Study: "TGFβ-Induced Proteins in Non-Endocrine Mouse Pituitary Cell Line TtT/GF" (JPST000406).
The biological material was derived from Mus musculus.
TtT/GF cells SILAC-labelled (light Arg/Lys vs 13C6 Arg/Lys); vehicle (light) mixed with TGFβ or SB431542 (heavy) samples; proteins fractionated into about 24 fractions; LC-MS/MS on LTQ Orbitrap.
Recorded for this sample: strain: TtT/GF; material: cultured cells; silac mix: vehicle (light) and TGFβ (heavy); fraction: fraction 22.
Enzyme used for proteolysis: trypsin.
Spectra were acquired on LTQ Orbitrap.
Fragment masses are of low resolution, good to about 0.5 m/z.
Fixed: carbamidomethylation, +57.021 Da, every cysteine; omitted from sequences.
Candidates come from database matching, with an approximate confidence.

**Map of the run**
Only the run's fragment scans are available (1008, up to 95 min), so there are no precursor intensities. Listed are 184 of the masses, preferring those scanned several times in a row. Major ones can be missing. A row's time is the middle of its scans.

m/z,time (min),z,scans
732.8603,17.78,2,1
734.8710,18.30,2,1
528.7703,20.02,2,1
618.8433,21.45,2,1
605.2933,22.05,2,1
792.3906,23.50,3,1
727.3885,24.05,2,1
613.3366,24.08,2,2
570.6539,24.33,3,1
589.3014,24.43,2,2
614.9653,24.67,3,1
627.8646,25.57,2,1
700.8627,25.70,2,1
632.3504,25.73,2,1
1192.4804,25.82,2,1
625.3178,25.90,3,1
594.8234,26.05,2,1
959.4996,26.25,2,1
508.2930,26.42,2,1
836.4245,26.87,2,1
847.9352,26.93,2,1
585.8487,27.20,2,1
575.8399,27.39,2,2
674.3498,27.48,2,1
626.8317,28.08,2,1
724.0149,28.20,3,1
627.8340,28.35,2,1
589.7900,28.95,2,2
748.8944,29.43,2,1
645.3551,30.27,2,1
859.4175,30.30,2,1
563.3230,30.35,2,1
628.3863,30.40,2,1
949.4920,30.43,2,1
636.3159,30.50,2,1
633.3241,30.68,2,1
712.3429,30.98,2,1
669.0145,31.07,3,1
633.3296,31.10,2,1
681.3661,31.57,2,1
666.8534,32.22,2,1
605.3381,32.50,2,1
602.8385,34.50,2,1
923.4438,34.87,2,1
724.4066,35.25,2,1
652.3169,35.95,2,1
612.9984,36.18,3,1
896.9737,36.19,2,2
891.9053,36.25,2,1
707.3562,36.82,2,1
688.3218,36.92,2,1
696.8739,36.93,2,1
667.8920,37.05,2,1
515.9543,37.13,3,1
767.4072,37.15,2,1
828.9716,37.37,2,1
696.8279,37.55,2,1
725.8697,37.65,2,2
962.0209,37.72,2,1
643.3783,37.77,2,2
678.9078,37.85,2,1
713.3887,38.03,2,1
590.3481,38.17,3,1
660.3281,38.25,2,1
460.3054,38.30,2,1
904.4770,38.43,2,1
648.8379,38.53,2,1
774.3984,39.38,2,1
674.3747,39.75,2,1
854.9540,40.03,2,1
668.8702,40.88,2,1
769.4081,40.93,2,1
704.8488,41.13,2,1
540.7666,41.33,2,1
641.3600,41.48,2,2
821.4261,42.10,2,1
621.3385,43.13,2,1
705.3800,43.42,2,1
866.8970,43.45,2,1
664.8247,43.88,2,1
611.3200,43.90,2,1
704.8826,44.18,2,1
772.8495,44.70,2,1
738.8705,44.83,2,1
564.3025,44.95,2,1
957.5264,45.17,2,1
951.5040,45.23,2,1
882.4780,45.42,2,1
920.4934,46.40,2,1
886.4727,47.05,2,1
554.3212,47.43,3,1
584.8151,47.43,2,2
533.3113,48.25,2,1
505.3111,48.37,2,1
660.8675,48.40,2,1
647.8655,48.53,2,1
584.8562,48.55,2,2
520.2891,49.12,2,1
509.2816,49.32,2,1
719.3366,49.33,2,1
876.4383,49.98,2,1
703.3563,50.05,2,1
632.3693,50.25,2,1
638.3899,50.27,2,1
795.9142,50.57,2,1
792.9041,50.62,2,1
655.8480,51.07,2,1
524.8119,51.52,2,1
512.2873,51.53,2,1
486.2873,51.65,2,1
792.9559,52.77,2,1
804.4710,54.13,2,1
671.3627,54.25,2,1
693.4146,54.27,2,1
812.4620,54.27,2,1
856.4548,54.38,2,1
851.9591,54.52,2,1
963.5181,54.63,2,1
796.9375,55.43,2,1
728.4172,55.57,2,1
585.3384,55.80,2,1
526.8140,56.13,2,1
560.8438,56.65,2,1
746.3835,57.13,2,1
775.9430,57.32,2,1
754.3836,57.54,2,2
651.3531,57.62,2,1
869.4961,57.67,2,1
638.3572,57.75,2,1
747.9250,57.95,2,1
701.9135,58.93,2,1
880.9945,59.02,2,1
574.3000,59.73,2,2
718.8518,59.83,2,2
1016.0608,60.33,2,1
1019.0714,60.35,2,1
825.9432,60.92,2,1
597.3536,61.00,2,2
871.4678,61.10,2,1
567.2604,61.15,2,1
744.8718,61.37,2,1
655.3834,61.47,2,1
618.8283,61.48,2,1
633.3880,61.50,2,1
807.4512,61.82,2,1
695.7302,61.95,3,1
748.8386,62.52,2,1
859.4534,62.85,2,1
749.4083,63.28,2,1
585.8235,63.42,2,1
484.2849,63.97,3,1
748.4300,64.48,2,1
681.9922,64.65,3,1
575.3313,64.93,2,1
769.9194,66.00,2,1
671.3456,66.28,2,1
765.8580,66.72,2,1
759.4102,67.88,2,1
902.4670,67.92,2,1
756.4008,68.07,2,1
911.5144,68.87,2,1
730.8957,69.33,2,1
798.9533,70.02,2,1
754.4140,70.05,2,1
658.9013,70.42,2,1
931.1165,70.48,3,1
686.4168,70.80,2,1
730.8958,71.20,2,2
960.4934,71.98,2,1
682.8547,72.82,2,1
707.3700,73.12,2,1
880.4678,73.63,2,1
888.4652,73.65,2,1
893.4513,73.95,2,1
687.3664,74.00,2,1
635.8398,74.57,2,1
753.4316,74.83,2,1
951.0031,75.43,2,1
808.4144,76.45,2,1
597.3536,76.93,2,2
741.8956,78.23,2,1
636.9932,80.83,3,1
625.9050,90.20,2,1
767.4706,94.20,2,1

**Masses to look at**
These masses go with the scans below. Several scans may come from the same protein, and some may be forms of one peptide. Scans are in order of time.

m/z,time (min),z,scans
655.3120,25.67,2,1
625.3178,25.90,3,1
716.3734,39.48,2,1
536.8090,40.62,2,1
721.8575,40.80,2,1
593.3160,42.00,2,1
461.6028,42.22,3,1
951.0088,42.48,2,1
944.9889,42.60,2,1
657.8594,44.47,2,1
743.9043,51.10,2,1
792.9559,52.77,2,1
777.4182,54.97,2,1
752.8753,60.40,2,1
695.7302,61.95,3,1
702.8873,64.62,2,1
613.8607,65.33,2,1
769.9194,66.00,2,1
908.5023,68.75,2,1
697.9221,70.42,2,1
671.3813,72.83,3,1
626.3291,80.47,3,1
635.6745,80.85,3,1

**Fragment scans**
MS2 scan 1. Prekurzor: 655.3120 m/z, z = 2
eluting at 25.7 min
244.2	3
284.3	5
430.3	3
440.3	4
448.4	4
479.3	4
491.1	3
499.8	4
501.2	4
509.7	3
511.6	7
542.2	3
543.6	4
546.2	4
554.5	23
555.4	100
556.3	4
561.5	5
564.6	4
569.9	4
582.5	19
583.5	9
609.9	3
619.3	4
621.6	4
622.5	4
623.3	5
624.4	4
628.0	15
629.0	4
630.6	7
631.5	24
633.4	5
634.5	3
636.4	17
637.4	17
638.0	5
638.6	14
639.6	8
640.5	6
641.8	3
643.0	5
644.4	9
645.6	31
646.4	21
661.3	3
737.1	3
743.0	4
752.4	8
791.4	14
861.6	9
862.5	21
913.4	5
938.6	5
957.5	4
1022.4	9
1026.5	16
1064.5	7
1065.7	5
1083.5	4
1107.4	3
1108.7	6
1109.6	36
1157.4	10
Interpretation: TVSCACPHLMK[Label:13C(6)]
Certainty: confident, 99%
Other possibilities: n/a
Source protein: Prolow-density lipoprotein receptor-related protein 1 (Lrp1, Q91ZX7)
Interpreted peaks: y2 = 284.3 | y5 = 631.5 | y6 = 791.4 | y7 = 862.5 | y8 = 1022.4 | y9 = 1109.6 | y9++ = 555.4 | b8 = 913.4 | b9 = 1026.5 | b4-H2O = 430.3 | b6-H2O = 661.3

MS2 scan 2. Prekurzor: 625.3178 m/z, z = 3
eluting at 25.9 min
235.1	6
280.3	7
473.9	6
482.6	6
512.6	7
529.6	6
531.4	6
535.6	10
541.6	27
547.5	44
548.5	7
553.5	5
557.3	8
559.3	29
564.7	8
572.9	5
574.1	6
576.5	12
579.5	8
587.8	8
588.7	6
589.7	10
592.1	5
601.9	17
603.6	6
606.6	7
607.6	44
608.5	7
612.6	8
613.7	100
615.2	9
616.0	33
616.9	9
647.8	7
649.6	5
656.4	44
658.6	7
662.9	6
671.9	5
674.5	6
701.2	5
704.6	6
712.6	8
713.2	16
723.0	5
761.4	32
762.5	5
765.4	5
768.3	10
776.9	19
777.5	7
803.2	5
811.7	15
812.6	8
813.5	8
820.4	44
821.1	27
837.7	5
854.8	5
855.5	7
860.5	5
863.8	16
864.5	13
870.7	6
Interpretation: FSSQIHNNGQSDFR[Label:13C(6)]PK[Label:13C(6)]
Certainty: confident, 99%
Other possibilities: n/a
Source protein: Lysyl oxidase homolog 2 (Loxl2, P58022)
Interpreted peaks: y4 = 559.3 | y5 = 674.5 | y6 = 761.4 | y8++ = 473.9 | y10++ = 587.8 | y11++ = 656.4 | y12++ = 713.2 | y13++ = 776.9 | y14++ = 820.4 | y14+++ = 547.5 | y15++ = 863.8 | y15+++ = 576.5 | b2 = 235.1 | b10++ = 557.3 | y6 iso1 = 762.5

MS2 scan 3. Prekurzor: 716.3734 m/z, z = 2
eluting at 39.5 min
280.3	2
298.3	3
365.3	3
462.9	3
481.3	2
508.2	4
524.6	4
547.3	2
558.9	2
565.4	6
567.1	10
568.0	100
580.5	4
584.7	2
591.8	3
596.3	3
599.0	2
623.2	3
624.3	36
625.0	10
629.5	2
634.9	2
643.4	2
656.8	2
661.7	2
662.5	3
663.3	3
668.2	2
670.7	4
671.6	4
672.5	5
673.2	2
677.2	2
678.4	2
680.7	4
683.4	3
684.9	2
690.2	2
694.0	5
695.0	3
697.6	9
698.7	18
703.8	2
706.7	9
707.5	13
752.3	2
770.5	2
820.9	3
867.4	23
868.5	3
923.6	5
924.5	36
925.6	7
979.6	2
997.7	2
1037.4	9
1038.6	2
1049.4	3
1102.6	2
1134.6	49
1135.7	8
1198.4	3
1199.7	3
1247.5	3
Interpretation: SPLPIGPSSCASPR[Label:13C(6)]
Certainty: confident, 99%
Other possibilities: n/a
Source protein: Isoform 2 of Synaptopodin (Synpo, Q8CC35-2) (or a close relative)
Interpreted peaks: y3 = 365.3 | y5 = 596.3 | y6 = 683.4 | y7 = 770.5 | y8 = 867.4 | y9 = 924.5 | y9++ = 462.9 | y10 = 1037.4 | y11 = 1134.6 | y11++ = 568.0 | y12 = 1247.5 | y12++ = 624.3 | b3 = 298.3 | b5 = 508.2 | b6 = 565.4 | b7 = 662.5 | y7-H2O = 752.3 | b3-H2O = 280.3 | b6-H2O = 547.3 | b11-H2O = 1049.4 | p-H2O++ = 707.5 | y8 iso1 = 868.5 | y9 iso1 = 925.6 | y10 iso1 = 1038.6 | y11 iso1 = 1135.7

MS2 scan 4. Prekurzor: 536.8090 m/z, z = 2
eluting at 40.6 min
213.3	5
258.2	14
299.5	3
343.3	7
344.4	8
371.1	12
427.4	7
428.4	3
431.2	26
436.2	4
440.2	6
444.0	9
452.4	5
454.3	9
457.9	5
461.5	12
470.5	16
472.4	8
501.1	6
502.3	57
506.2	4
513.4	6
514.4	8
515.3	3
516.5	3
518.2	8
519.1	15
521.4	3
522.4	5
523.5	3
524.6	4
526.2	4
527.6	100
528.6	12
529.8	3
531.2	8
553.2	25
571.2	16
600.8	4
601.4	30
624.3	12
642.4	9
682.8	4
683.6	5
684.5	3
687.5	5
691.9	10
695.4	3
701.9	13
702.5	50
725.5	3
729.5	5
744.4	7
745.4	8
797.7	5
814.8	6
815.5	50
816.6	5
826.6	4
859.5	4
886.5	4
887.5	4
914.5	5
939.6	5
Interpretation: TGVLTVASYR[Label:13C(6)]
Certainty: confident, 99%
Other possibilities: n/a
Source protein: Prolyl 4-hydroxylase subunit alpha-2 (P4ha2, Q60716)
Interpreted peaks: y2 = 344.4 | y3 = 431.2 | y4 = 502.3 | y5 = 601.4 | y6 = 702.5 | y7 = 815.5 | y8 = 914.5 | b3 = 258.2 | b4 = 371.1 | b5 = 472.4 | b6 = 571.2 | b7 = 642.4 | b8 = 729.5 | b5-H2O = 454.3 | b7-H2O = 624.3 | a4 = 343.3 | p-H2O++ = 527.6 | y7 iso1 = 816.6

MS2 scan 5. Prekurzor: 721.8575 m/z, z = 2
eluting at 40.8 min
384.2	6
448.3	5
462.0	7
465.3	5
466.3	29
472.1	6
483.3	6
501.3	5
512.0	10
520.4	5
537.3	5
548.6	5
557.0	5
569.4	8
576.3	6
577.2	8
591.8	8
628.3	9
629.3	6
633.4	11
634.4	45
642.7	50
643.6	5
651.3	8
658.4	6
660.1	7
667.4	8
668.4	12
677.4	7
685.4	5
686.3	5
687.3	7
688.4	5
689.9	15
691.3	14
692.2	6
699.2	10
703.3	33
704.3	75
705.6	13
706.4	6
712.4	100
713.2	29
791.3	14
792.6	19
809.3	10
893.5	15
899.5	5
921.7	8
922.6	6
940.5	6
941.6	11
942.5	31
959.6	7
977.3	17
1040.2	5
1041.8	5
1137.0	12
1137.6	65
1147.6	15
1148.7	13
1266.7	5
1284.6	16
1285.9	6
Interpretation: SAM[Oxidation]PFTASPAPSTR[Label:13C(6)]
Certainty: confident, 99%
Other possibilities: n/a
Source protein: PDZ and LIM domain protein 1 (Pdlim1, O70400)
Interpreted peaks: y4 = 466.3 | y5 = 537.3 | y6 = 634.4 | y8 = 792.6 | y9 = 893.5 | y11 = 1137.6 | y11++ = 569.4 | y12 = 1284.6 | y12++ = 642.7 | b6 = 651.3 | b8 = 809.3 | b10 = 977.3 | y4-H2O = 448.3 | y10-H2O++ = 512.0 | y12-H2O = 1266.7 | b7-H2O = 704.3 | b8-H2O = 791.3 | p-H2O++ = 712.4

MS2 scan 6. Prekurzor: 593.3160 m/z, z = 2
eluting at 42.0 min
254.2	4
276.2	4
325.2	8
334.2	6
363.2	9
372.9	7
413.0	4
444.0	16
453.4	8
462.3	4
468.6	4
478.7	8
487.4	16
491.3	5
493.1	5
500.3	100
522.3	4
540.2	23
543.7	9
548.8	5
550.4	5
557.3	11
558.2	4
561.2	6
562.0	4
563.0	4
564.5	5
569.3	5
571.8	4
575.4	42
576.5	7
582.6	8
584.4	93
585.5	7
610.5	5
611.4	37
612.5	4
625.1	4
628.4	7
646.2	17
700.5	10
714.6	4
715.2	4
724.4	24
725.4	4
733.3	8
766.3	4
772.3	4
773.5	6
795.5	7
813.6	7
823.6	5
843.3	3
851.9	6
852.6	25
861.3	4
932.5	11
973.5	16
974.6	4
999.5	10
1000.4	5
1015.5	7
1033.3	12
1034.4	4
Interpretation: SVM[Oxidation]GALASQATK[Label:13C(6)]
Certainty: confident, 99%
Other possibilities: n/a
Source protein: 26S proteasome non-ATPase regulatory subunit 4 (Psmd4, O35226)
Interpreted peaks: y2 = 254.2 | y3 = 325.2 | y4 = 453.4 | y5 = 540.2 | y6 = 611.4 | y7 = 724.4 | y8 = 795.5 | y9 = 852.6 | y10 = 999.5 | y10++ = 500.3 | b3 = 334.2 | b5 = 462.3 | b6 = 575.4 | b7 = 646.2 | b8 = 733.3 | b9 = 861.3 | b10 = 932.5 | b11 = 1033.3 | y5-H2O = 522.3 | b5-H2O = 444.0 | b6-H2O = 557.3 | b7-H2O = 628.4 | b8-H2O = 715.2 | b11-H2O = 1015.5 | a4 = 363.2 | p-H2O++ = 584.4 | b6-H2O iso1 = 558.2 | b6 iso1 = 576.5 | y6 iso1 = 612.5 | y7 iso1 = 725.4 | y10 iso1 = 1000.4 | b11 iso1 = 1034.4

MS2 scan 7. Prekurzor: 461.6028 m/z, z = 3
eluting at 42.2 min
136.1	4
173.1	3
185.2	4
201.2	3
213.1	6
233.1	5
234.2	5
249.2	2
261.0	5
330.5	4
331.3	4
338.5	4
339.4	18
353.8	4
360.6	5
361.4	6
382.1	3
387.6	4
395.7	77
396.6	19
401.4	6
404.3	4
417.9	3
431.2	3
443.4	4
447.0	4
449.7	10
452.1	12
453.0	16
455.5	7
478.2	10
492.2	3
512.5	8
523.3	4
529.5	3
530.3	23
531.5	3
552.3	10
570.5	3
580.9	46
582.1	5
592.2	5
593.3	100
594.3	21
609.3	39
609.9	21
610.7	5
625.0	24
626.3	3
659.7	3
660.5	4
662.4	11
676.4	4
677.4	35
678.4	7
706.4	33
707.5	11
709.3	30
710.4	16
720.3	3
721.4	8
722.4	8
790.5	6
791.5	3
Interpretation: R[Label:13C(6)]APFDLFENK[Label:13C(6)]K[Label:13C(6)]
Certainty: confident, 99%
Other possibilities: n/a
Source protein: Heat shock protein HSP 90-beta (Hsp90ab1, P11499)
Interpreted peaks: y3 = 401.4 | y4 = 530.3 | y5 = 677.4 | y5++ = 339.4 | y6 = 790.5 | y6++ = 395.7 | b2 = 234.2 | b4 = 478.2 | b5 = 593.3 | b6 = 706.4 | b6++ = 353.8 | y1-NH3 = 136.1 | y4 iso1 = 531.5 | b5 iso1 = 594.3 | y5 iso1 = 678.4 | b6 iso1 = 707.5 | y6 iso1 = 791.5

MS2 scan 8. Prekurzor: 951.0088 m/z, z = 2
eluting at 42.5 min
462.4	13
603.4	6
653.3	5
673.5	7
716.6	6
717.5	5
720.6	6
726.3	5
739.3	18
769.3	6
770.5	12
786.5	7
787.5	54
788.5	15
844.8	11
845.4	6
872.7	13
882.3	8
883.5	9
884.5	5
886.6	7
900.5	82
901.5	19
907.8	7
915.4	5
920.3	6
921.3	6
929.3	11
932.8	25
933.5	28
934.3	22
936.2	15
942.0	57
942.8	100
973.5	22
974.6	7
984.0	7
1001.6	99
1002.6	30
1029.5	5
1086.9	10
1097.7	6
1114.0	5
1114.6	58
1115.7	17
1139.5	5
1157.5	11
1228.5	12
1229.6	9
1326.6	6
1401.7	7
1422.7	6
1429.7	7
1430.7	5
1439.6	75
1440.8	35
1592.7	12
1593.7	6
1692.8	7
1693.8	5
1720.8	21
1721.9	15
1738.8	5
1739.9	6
Interpretation: VLSR[Label:13C(6)]PNAQELPSMYQR[Label:13C(6)]
Certainty: confident, 99%
Other possibilities: n/a
Source protein: Prohibitin-2 (Phb2, O35129)
Interpreted peaks: y4 = 603.4 | y6 = 787.5 | y7 = 900.5 | y8 = 1029.5 | y9 = 1157.5 | y10 = 1228.5 | y12 = 1439.6 | y12++ = 720.6 | b4 = 462.4 | b6 = 673.5 | b8 = 872.7 | b9 = 1001.6 | b10 = 1114.6 | b13 = 1429.7 | b14 = 1592.7 | b15 = 1720.8 | y6-H2O = 769.3 | y6-NH3 = 770.5 | y7-H2O = 882.3 | y7-NH3 = 883.5 | y9-H2O = 1139.5 | y12-NH3 = 1422.7 | b7-H2O = 726.3 | b10-NH3 = 1097.7 | a7 = 716.6 | a9 = 973.5 | a13 = 1401.7 | a15 = 1692.8 | p-H2O++ = 942.0 | y6 iso1 = 788.5 | y7-NH3 iso1 = 884.5 | y7 iso1 = 901.5 | b9 iso1 = 1002.6 | b10 iso1 = 1115.7 | y10 iso1 = 1229.6 | b13 iso1 = 1430.7 | y12 iso1 = 1440.8 | b14 iso1 = 1593.7 | b15 iso1 = 1721.9

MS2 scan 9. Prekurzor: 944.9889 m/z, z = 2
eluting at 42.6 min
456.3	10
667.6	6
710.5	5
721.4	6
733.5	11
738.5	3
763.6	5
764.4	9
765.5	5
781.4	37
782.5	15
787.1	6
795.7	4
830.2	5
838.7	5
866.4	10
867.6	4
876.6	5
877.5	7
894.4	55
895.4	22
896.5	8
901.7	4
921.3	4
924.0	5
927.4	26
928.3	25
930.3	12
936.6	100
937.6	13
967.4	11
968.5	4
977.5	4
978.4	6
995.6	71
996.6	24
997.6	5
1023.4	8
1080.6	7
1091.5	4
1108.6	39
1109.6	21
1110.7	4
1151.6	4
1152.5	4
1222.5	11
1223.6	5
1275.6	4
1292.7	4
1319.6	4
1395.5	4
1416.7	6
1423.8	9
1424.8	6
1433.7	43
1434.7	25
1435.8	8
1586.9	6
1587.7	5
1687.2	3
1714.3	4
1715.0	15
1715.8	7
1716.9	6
Interpretation: VLSRPNAQELPSMYQR
Certainty: confident, 99%
Other possibilities: n/a
Source protein: Prohibitin-2 (Phb2, O35129)
Interpreted peaks: y6 = 781.4 | y7 = 894.4 | y8 = 1023.4 | y9 = 1151.6 | y10 = 1222.5 | y12 = 1433.7 | b4 = 456.3 | b7 = 738.5 | b8 = 866.4 | b9 = 995.6 | b10 = 1108.6 | b12 = 1292.7 | b13 = 1423.8 | b14 = 1586.9 | b15 = 1715.0 | y6-NH3 = 764.4 | y7-H2O = 876.6 | y7-NH3 = 877.5 | y11-NH3 = 1319.6 | y12-NH3 = 1416.7 | b7-NH3 = 721.4 | b9-H2O = 977.5 | b9-NH3 = 978.4 | b10-NH3 = 1091.5 | b12-NH3 = 1275.6 | a7 = 710.5 | a10 = 1080.6 | y6-NH3 iso1 = 765.5 | y6 iso1 = 782.5 | b8 iso1 = 867.6 | y7 iso1 = 895.4 | b9 iso1 = 996.6 | b10 iso1 = 1109.6 | y9 iso1 = 1152.5 | y10 iso1 = 1223.6 | b13 iso1 = 1424.8 | y12 iso1 = 1434.7 | b14 iso1 = 1587.7 | b15 iso1 = 1715.8

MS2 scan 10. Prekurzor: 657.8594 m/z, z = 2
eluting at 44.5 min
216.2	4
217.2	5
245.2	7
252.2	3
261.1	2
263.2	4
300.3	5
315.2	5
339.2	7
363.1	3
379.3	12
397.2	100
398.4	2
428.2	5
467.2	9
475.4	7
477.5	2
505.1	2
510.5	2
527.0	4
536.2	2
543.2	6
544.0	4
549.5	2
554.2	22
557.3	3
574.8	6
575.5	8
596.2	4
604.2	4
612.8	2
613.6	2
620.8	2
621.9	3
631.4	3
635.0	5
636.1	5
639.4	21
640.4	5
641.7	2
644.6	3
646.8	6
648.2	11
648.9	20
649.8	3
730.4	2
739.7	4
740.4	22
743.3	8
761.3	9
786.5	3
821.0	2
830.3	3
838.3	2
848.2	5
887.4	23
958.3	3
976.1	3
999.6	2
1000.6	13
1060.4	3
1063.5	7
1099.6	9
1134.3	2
Interpretation: SQVLFSVSQSAR[Label:13C(6)]
Certainty: confident, 99%
Other possibilities: n/a
Source protein: Chondroitin sulfate proteoglycan 4 (Cspg4, Q8VHY0)
Interpreted peaks: y2 = 252.2 | y3 = 339.2 | y4 = 467.2 | y5 = 554.2 | y7 = 740.4 | y8 = 887.4 | y9 = 1000.6 | y10 = 1099.6 | b2 = 216.2 | b3 = 315.2 | b4 = 428.2 | b7 = 761.3 | b10 = 1063.5 | y5-H2O = 536.2 | b5-H2O = 557.3 | b7-H2O = 743.3 | p-H2O++ = 648.9

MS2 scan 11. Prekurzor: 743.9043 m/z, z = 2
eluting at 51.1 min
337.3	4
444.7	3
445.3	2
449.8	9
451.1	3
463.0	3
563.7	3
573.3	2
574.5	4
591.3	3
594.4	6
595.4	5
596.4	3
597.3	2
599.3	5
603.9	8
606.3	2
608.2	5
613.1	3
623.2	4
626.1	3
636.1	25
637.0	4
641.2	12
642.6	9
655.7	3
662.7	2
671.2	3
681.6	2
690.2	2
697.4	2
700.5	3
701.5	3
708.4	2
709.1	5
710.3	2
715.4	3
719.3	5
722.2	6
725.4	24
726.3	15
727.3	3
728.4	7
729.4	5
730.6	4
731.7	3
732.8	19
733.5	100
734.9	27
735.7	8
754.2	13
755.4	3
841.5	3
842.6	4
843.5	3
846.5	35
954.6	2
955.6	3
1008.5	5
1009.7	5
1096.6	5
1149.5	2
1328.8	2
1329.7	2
Interpretation: VYQSYLPPGTSLR[Label:13C(6)]
Certainty: confident, 99%
Other possibilities: n/a
Source protein: Mitochondrial antiviral-signaling protein (Mavs, Q8VCF0)
Interpreted peaks: y6 = 636.1 | y7 = 733.5 | y8 = 846.5 | y10 = 1096.6 | b5 = 641.2 | b6 = 754.2 | y7-H2O = 715.4 | b5-H2O = 623.2 | p-H2O++ = 734.9 | y6 iso1 = 637.0

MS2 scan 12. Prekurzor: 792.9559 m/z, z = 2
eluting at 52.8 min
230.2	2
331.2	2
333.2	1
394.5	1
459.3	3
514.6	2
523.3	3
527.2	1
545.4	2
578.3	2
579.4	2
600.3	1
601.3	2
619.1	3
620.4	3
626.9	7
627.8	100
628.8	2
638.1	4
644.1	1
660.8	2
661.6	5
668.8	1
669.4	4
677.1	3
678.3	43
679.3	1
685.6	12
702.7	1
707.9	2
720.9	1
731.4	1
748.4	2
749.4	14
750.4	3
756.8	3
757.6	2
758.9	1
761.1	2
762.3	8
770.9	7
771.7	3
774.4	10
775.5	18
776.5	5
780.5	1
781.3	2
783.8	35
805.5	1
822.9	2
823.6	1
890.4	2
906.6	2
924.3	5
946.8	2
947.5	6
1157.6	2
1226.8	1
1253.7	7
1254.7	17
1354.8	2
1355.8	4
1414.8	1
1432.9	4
Interpretation: TQTPPLGQTPQLGLK[Label:13C(6)]
Certainty: confident, 99%
Other possibilities: n/a
Source protein: Eukaryotic translation initiation factor 4 gamma 2 (Eif4g2, Q62448)
Interpreted peaks: y6 = 661.6 | y7 = 762.3 | y8 = 890.4 | y9 = 947.5 | y11++ = 579.4 | y12 = 1254.7 | y12++ = 627.8 | y13 = 1355.8 | b3 = 331.2 | b6 = 638.1 | b9 = 924.3 | b14 = 1432.9 | b6-H2O = 620.4 | b9-H2O = 906.6 | y13++ or b7-NH3 = 678.3 | p-H2O++ = 783.8

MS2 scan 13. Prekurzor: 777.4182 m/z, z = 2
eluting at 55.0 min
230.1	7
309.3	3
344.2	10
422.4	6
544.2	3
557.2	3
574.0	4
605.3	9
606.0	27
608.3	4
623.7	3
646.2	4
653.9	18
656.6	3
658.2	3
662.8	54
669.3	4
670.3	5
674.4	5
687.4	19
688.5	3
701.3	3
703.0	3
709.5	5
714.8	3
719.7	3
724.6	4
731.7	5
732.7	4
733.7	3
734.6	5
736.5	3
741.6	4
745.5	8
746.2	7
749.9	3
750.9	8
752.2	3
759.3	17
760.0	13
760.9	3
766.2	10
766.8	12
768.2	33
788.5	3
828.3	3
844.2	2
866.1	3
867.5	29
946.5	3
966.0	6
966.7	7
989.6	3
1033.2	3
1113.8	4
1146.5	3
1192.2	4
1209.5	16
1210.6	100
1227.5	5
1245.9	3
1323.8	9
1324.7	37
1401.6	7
Interpretation: TQNPM[Oxidation]VTGTSVLGVK[Label:13C(6)]
Certainty: confident, 99%
Other possibilities: n/a
Source protein: Proteasome subunit beta type-4 (Psmb4, P99026)
Interpreted peaks: y3 = 309.3 | y4 = 422.4 | y6 = 608.3 | y7 = 709.5 | y8 = 766.8 | y9 = 867.5 | y10 = 966.7 | y11 = 1113.8 | y12 = 1210.6 | y12++ = 606.0 | y13 = 1324.7 | y13++ = 662.8 | b2 = 230.1 | b3 = 344.2 | b6 = 687.4 | b7 = 788.5 | b9 = 946.5 | b14 = 1401.6 | y13-H2O++ = 653.9 | b6-H2O = 669.3 | b6-NH3 = 670.3 | b8-NH3 = 828.3 | b12-H2O = 1227.5 | p-H2O++ = 768.2 | b6 iso1 = 688.5

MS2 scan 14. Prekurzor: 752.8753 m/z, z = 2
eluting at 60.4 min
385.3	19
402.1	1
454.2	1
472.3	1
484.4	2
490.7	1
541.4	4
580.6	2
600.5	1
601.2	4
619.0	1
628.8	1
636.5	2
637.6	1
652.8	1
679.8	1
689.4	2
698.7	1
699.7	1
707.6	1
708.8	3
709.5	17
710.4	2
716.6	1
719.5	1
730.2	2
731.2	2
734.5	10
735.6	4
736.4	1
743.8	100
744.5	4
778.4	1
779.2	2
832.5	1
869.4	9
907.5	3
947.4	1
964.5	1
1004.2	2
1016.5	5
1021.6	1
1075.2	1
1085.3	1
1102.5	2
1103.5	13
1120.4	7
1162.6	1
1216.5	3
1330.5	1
Interpretation: QCLSFCPAGVPIR
Certainty: confident, 99%
Other possibilities: n/a
Source protein: Lymphocyte antigen 6C1 (Ly6c1, P0CW02)
Interpreted peaks: y3 = 385.3 | y5 = 541.4 | y7 = 709.5 | y8 = 869.4 | y9 = 1016.5 | y11 = 1216.5 | b10 = 1120.4 | b6-NH3 = 779.2 | b10-H2O = 1102.5 | y10 or b10-NH3 = 1103.5 | p-H2O++ = 743.8 | y7 iso1 = 710.4

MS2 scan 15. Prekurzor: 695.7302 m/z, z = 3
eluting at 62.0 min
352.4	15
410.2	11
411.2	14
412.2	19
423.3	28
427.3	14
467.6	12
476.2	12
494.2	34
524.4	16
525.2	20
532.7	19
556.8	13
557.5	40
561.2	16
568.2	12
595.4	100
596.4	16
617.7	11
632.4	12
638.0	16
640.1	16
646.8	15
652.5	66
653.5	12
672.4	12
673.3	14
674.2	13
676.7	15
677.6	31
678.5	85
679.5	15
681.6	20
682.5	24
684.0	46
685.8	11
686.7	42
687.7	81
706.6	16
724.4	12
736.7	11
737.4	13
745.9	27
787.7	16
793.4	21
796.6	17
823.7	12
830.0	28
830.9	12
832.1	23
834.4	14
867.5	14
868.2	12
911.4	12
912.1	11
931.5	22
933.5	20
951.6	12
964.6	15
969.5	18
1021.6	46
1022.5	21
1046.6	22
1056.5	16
Interpretation: EK[Label:13C(6)]YPSLQVIGGNVVTAAQAK[Label:13C(6)]
Certainty: confident, 99%
Other possibilities: n/a
Source protein: Inosine-5'-monophosphate dehydrogenase 2 (Impdh2, P24547)
Interpreted peaks: y3 = 352.4 | y4 = 423.3 | y5 = 494.2 | y6 = 595.4 | y8 = 793.4 | y10 = 964.6 | y11 = 1021.6 | y13++ = 617.7 | y14++ = 681.6 | y17++ = 830.0 | y18++ = 911.4 | b3 = 427.3 | b4 = 524.4 | b6 = 724.4 | b12++ = 646.8 | b14++ = 745.9 | b15++ = 796.6 | b16++ = 832.1 | b17++ = 867.5 | b18++ = 931.5 | b3-NH3 = 410.2 | b8-H2O = 933.5 | b9-H2O = 1046.6 | y6 iso1 = 596.4 | y11 iso1 = 1022.5

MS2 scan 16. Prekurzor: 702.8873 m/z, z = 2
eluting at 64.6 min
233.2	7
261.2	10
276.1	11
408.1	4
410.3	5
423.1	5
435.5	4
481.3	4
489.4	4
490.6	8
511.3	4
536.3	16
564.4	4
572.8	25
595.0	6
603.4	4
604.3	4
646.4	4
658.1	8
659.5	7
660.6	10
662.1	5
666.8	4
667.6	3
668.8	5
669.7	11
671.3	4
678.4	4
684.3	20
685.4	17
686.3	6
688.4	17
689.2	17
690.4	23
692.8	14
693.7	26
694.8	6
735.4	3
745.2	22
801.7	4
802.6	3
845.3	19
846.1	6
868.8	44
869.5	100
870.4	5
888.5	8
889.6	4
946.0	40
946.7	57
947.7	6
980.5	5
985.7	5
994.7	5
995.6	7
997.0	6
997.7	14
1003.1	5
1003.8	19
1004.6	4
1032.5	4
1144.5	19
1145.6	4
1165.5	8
Interpretation: LFFQPYQAGLSK[Label:13C(6)]
Certainty: confident, 99%
Other possibilities: n/a
Source protein: Ubiquitin-like modifier-activating enzyme 5 (Uba5, Q8VE47)
Interpreted peaks: y4 = 410.3 | y5 = 481.3 | y8 = 869.5 | y9 = 997.7 | y10 = 1144.5 | y10++ = 572.8 | y11++ = 646.4 | b2 = 261.2 | b3 = 408.1 | b4 = 536.3 | b8 = 995.6 | y9-NH3 = 980.5 | a2 = 233.2 | p-H2O++ = 693.7 | y8 iso1 = 870.4 | y10 iso1 = 1145.6

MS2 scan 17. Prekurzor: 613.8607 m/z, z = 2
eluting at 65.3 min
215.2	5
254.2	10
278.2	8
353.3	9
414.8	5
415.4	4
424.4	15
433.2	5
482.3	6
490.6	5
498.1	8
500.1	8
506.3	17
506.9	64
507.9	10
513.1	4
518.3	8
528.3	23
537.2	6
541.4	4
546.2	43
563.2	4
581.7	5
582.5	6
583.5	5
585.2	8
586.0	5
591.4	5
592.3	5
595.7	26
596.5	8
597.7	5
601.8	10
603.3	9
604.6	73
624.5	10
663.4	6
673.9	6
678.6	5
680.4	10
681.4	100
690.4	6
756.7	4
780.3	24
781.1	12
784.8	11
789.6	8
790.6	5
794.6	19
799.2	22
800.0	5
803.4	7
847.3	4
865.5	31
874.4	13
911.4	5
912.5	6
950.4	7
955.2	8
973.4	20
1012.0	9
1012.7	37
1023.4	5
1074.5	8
Interpretation: TLM[Oxidation]ALGSLAVTK[Label:13C(6)]
Certainty: confident, 99%
Other possibilities: n/a
Source protein: Transgelin (Tagln, P37804)
Interpreted peaks: y2 = 254.2 | y3 = 353.3 | y4 = 424.4 | y5 = 537.2 | y6 = 624.5 | y7 = 681.4 | y8 = 794.6 | y9 = 865.5 | y10 = 1012.7 | y10++ = 506.9 | b2 = 215.2 | b4 = 433.2 | b5 = 546.2 | b6 = 603.3 | b7 = 690.4 | b8 = 803.4 | b9 = 874.4 | b10 = 973.4 | b11 = 1074.5 | y7-H2O = 663.4 | y10-H2O++ = 498.1 | b4-H2O = 415.4 | b5-H2O = 528.3 | b6-H2O = 585.2 | a5 = 518.3 | p-H2O++ = 604.6

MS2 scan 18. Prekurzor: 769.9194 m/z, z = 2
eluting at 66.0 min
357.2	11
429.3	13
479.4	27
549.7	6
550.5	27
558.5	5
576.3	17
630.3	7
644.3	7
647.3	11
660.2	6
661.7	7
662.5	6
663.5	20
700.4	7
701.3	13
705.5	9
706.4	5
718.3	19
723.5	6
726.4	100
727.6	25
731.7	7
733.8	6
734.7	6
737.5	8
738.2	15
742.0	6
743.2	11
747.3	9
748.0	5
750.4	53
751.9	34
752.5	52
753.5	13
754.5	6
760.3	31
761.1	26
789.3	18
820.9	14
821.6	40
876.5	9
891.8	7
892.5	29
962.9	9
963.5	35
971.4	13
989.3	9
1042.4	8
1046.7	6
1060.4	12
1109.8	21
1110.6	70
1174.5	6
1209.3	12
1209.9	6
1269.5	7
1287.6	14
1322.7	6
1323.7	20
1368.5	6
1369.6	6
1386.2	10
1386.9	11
Interpretation: SQNVM[Oxidation]AAASIANIVK[Label:13C(6)]
Certainty: confident, 99%
Other possibilities: n/a
Source protein: T-complex protein 1 subunit alpha (Tcp1, P11983)
Interpreted peaks: y4 = 479.4 | y5 = 550.5 | y6 = 663.5 | y7 = 750.4 | y8 = 821.6 | y9 = 892.5 | y10 = 963.5 | y11 = 1110.6 | y13 = 1323.7 | y14++ = 726.4 | b4 = 429.3 | b5 = 576.3 | b6 = 647.3 | b7 = 718.3 | b8 = 789.3 | b9 = 876.5 | b10 = 989.3 | b11 = 1060.4 | b12 = 1174.5 | b13 = 1287.6 | b14 = 1386.9 | b6-NH3 = 630.3 | b7-H2O = 700.4 | b7-NH3 = 701.3 | b10-H2O = 971.4 | b11-H2O = 1042.4

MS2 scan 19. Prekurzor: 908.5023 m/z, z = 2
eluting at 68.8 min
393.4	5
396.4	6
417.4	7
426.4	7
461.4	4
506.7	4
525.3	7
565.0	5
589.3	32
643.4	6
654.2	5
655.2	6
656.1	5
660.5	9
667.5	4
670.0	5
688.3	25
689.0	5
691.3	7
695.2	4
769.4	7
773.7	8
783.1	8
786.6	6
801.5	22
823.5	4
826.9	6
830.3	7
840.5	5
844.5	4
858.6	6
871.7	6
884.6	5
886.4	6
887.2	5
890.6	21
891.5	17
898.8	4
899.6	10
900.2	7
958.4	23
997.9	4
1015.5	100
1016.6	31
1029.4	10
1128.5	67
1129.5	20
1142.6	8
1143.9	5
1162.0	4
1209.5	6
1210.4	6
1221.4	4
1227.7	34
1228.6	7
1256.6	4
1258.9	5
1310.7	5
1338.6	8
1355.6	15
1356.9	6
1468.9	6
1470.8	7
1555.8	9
Interpretation: YPSLQVIGGNVVTAAQAK
Certainty: confident, 99%
Other possibilities: n/a
Source protein: Inosine-5'-monophosphate dehydrogenase 2 (Impdh2, P24547)
Interpreted peaks: y10 = 958.4 | y11 = 1015.5 | y12 = 1128.5 | y13 = 1227.7 | y14 = 1355.6 | y15 = 1468.9 | y16 = 1555.8 | y17++ = 826.9 | b4 = 461.4 | b7 = 801.5 | b10 = 1029.4 | b15 = 1470.8 | y14-NH3 = 1338.6 | b8-H2O = 840.5 | b13-H2O = 1310.7 | a6 = 660.5 | a8 = 830.3 | y6 or b5 = 589.3 | y7 or b6 = 688.3 | p-H2O++ = 899.6 | y11 iso1 = 1016.6 | y12 iso1 = 1129.5 | y13 iso1 = 1228.6

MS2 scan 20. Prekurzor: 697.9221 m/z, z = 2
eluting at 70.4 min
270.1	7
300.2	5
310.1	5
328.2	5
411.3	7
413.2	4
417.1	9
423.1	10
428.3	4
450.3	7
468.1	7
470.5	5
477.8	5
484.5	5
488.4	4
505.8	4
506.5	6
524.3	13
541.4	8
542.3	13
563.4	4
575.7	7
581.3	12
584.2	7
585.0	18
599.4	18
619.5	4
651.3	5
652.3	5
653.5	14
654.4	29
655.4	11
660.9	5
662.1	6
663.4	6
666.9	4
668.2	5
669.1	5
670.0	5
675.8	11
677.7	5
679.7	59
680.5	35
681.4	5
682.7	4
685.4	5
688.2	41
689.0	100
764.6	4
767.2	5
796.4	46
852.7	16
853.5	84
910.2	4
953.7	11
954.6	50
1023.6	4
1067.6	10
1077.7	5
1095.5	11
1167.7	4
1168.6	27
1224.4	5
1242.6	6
Interpretation: IITLTGPTNAIFK[Label:13C(6)]
Certainty: confident, 99%
Other possibilities: n/a
Source protein: Poly(rC)-binding protein 1 (Pcbp1, P60335)
Interpreted peaks: y7 = 796.4 | y8 = 853.5 | y9 = 954.6 | y9++ = 477.8 | y10 = 1067.6 | y11 = 1168.6 | y11++ = 585.0 | b3 = 328.2 | b5 = 542.3 | b6 = 599.4 | b11 = 1095.5 | b12 = 1242.6 | b3-H2O = 310.1 | b5-H2O = 524.3 | b11-H2O = 1077.7 | b6-H2O or y5-NH3 = 581.3 | p-H2O++ = 689.0

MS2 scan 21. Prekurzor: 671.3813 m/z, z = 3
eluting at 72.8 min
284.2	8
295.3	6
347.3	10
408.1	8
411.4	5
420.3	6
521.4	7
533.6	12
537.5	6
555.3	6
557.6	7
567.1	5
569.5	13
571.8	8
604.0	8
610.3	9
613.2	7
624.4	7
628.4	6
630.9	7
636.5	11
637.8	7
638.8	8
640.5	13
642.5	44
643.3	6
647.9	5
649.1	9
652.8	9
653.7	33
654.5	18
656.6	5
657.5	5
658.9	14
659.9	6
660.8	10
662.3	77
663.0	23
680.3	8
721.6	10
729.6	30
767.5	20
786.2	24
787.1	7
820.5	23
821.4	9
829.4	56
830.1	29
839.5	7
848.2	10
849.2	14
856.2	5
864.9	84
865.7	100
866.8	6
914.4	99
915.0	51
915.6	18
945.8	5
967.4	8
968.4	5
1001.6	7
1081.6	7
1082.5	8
Interpretation: SPVASIVYELNPNFK[Label:13C(6)]PPK[Label:13C(6)]
Certainty: confident, 99%
Other possibilities: n/a
Source protein: Asparagine--tRNA ligase, cytoplasmic (Nars1, Q8BP47)
Interpreted peaks: y3 = 347.3 | y5 = 628.4 | y7 = 839.5 | y7++ = 420.3 | y11++ = 680.3 | y12++ = 729.6 | y13++ = 786.2 | y14++ = 829.4 | y15++ = 864.9 | y16++ = 914.4 | y17+++ = 642.5 | b3 = 284.2 | b6 = 555.3 | y14-H2O++ = 820.5 | y16+++ or y5-H2O = 610.3

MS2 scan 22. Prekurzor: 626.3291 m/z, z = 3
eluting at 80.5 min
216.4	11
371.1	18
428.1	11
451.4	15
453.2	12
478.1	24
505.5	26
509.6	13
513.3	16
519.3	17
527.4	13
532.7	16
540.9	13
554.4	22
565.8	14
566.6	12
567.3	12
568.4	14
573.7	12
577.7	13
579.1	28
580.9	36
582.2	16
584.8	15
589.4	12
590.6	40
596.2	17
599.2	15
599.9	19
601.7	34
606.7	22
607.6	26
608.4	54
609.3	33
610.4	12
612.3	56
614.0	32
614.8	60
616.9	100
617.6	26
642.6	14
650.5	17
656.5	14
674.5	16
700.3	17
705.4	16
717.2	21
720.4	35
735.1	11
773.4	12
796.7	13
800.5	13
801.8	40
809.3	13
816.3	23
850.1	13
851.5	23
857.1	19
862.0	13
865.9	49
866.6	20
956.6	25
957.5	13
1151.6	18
Interpretation: AGKPVICATQMLESMIK
Certainty: confident, 99%
Other possibilities: n/a
Source protein: Pyruvate kinase PKM (Pkm, P52480)
Interpreted peaks: y4 = 478.1 | y6 = 720.4 | y7 = 851.5 | y9++ = 540.9 | y10 = 1151.6 | y11++ = 656.5 | b5 = 453.2 | b13++ = 700.3 | b15++ = 809.3 | b16++ = 865.9 | b14-H2O++ = 735.1 | b16-H2O++ = 857.1

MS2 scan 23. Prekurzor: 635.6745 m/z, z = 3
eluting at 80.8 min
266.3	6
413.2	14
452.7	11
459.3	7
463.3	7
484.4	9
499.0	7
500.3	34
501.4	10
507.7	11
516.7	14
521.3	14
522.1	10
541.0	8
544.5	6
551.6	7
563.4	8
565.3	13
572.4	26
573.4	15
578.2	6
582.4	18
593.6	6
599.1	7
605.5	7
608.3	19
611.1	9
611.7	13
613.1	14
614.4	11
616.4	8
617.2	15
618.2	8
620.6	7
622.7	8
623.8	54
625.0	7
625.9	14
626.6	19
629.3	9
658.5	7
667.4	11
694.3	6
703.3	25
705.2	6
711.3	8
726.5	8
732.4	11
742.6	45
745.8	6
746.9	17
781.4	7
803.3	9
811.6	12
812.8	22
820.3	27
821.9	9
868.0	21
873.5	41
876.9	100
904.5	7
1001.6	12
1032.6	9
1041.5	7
Interpretation: AGK[Label:13C(6)]PVICATQMLESM[Oxidation]IK[Label:13C(6)]
Certainty: confident, 99%
Other possibilities: n/a
Source protein: Pyruvate kinase PKM (Pkm, P52480)
Interpreted peaks: y2 = 266.3 | y3 = 413.2 | y4 = 500.3 | y5 = 629.3 | y6 = 742.6 | y7 = 873.5 | y8 = 1001.6 | y11++ = 667.4 | y14++ = 821.9 | b5 = 459.3 | b6 = 572.4 | b7 = 732.4 | b8 = 803.3 | b9 = 904.5 | b9++ = 452.7 | b10 = 1032.6 | b10++ = 516.7 | b11++ = 582.4 | b13++ = 703.3 | b14++ = 746.9 | b15++ = 820.3 | b16++ = 876.9 | y11-H2O++ = 658.5 | b15-H2O++ = 811.6 | b16-H2O++ = 868.0

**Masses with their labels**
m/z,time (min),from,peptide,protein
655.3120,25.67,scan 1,TVSCACPHLMK[Label:13C(6)],Lrp1
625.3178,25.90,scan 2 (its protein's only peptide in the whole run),FSSQIHNNGQSDFR[Label:13C(6)]PK[Label:13C(6)],Loxl2 (rests on one peptide)
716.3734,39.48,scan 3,SPLPIGPSSCASPR[Label:13C(6)],Synpo (or a close relative)
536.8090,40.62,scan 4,TGVLTVASYR[Label:13C(6)],P4ha2
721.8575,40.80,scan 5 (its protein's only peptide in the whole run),SAM[Oxidation]PFTASPAPSTR[Label:13C(6)],Pdlim1 (rests on one peptide)
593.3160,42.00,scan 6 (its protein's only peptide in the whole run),SVM[Oxidation]GALASQATK[Label:13C(6)],Psmd4 (rests on one peptide)
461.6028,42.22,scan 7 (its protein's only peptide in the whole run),R[Label:13C(6)]APFDLFENK[Label:13C(6)]K[Label:13C(6)],Hsp90ab1 (rests on one peptide)
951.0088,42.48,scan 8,VLSR[Label:13C(6)]PNAQELPSMYQR[Label:13C(6)],Phb2
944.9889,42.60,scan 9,VLSRPNAQELPSMYQR,Phb2
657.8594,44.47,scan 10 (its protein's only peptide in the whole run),SQVLFSVSQSAR[Label:13C(6)],Cspg4 (rests on one peptide)
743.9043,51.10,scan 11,VYQSYLPPGTSLR[Label:13C(6)],Mavs
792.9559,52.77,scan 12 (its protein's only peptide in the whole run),TQTPPLGQTPQLGLK[Label:13C(6)],Eif4g2 (rests on one peptide)
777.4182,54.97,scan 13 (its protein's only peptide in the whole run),TQNPM[Oxidation]VTGTSVLGVK[Label:13C(6)],Psmb4 (rests on one peptide)
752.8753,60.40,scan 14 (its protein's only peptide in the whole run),QCLSFCPAGVPIR,Ly6c1 (rests on one peptide)
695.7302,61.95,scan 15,EK[Label:13C(6)]YPSLQVIGGNVVTAAQAK[Label:13C(6)],Impdh2
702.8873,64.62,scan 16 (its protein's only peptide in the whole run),LFFQPYQAGLSK[Label:13C(6)],Uba5 (rests on one peptide)
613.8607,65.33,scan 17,TLM[Oxidation]ALGSLAVTK[Label:13C(6)],Tagln
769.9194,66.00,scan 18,SQNVM[Oxidation]AAASIANIVK[Label:13C(6)],Tcp1
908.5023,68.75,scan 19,YPSLQVIGGNVVTAAQAK,Impdh2
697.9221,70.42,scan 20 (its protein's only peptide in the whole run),IITLTGPTNAIFK[Label:13C(6)],Pcbp1 (rests on one peptide)
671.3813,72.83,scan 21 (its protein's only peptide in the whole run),SPVASIVYELNPNFK[Label:13C(6)]PPK[Label:13C(6)],Nars1 (rests on one peptide)
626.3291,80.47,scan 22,AGKPVICATQMLESMIK,Pkm
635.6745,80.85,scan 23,AGK[Label:13C(6)]PVICATQMLESM[Oxidation]IK[Label:13C(6)],Pkm

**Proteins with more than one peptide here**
- Scans 15 and 19: 2 peptides of Inosine-5'-monophosphate dehydrogenase 2 (Impdh2, P24547). These scans cover residues 292-311 of its 514 residues.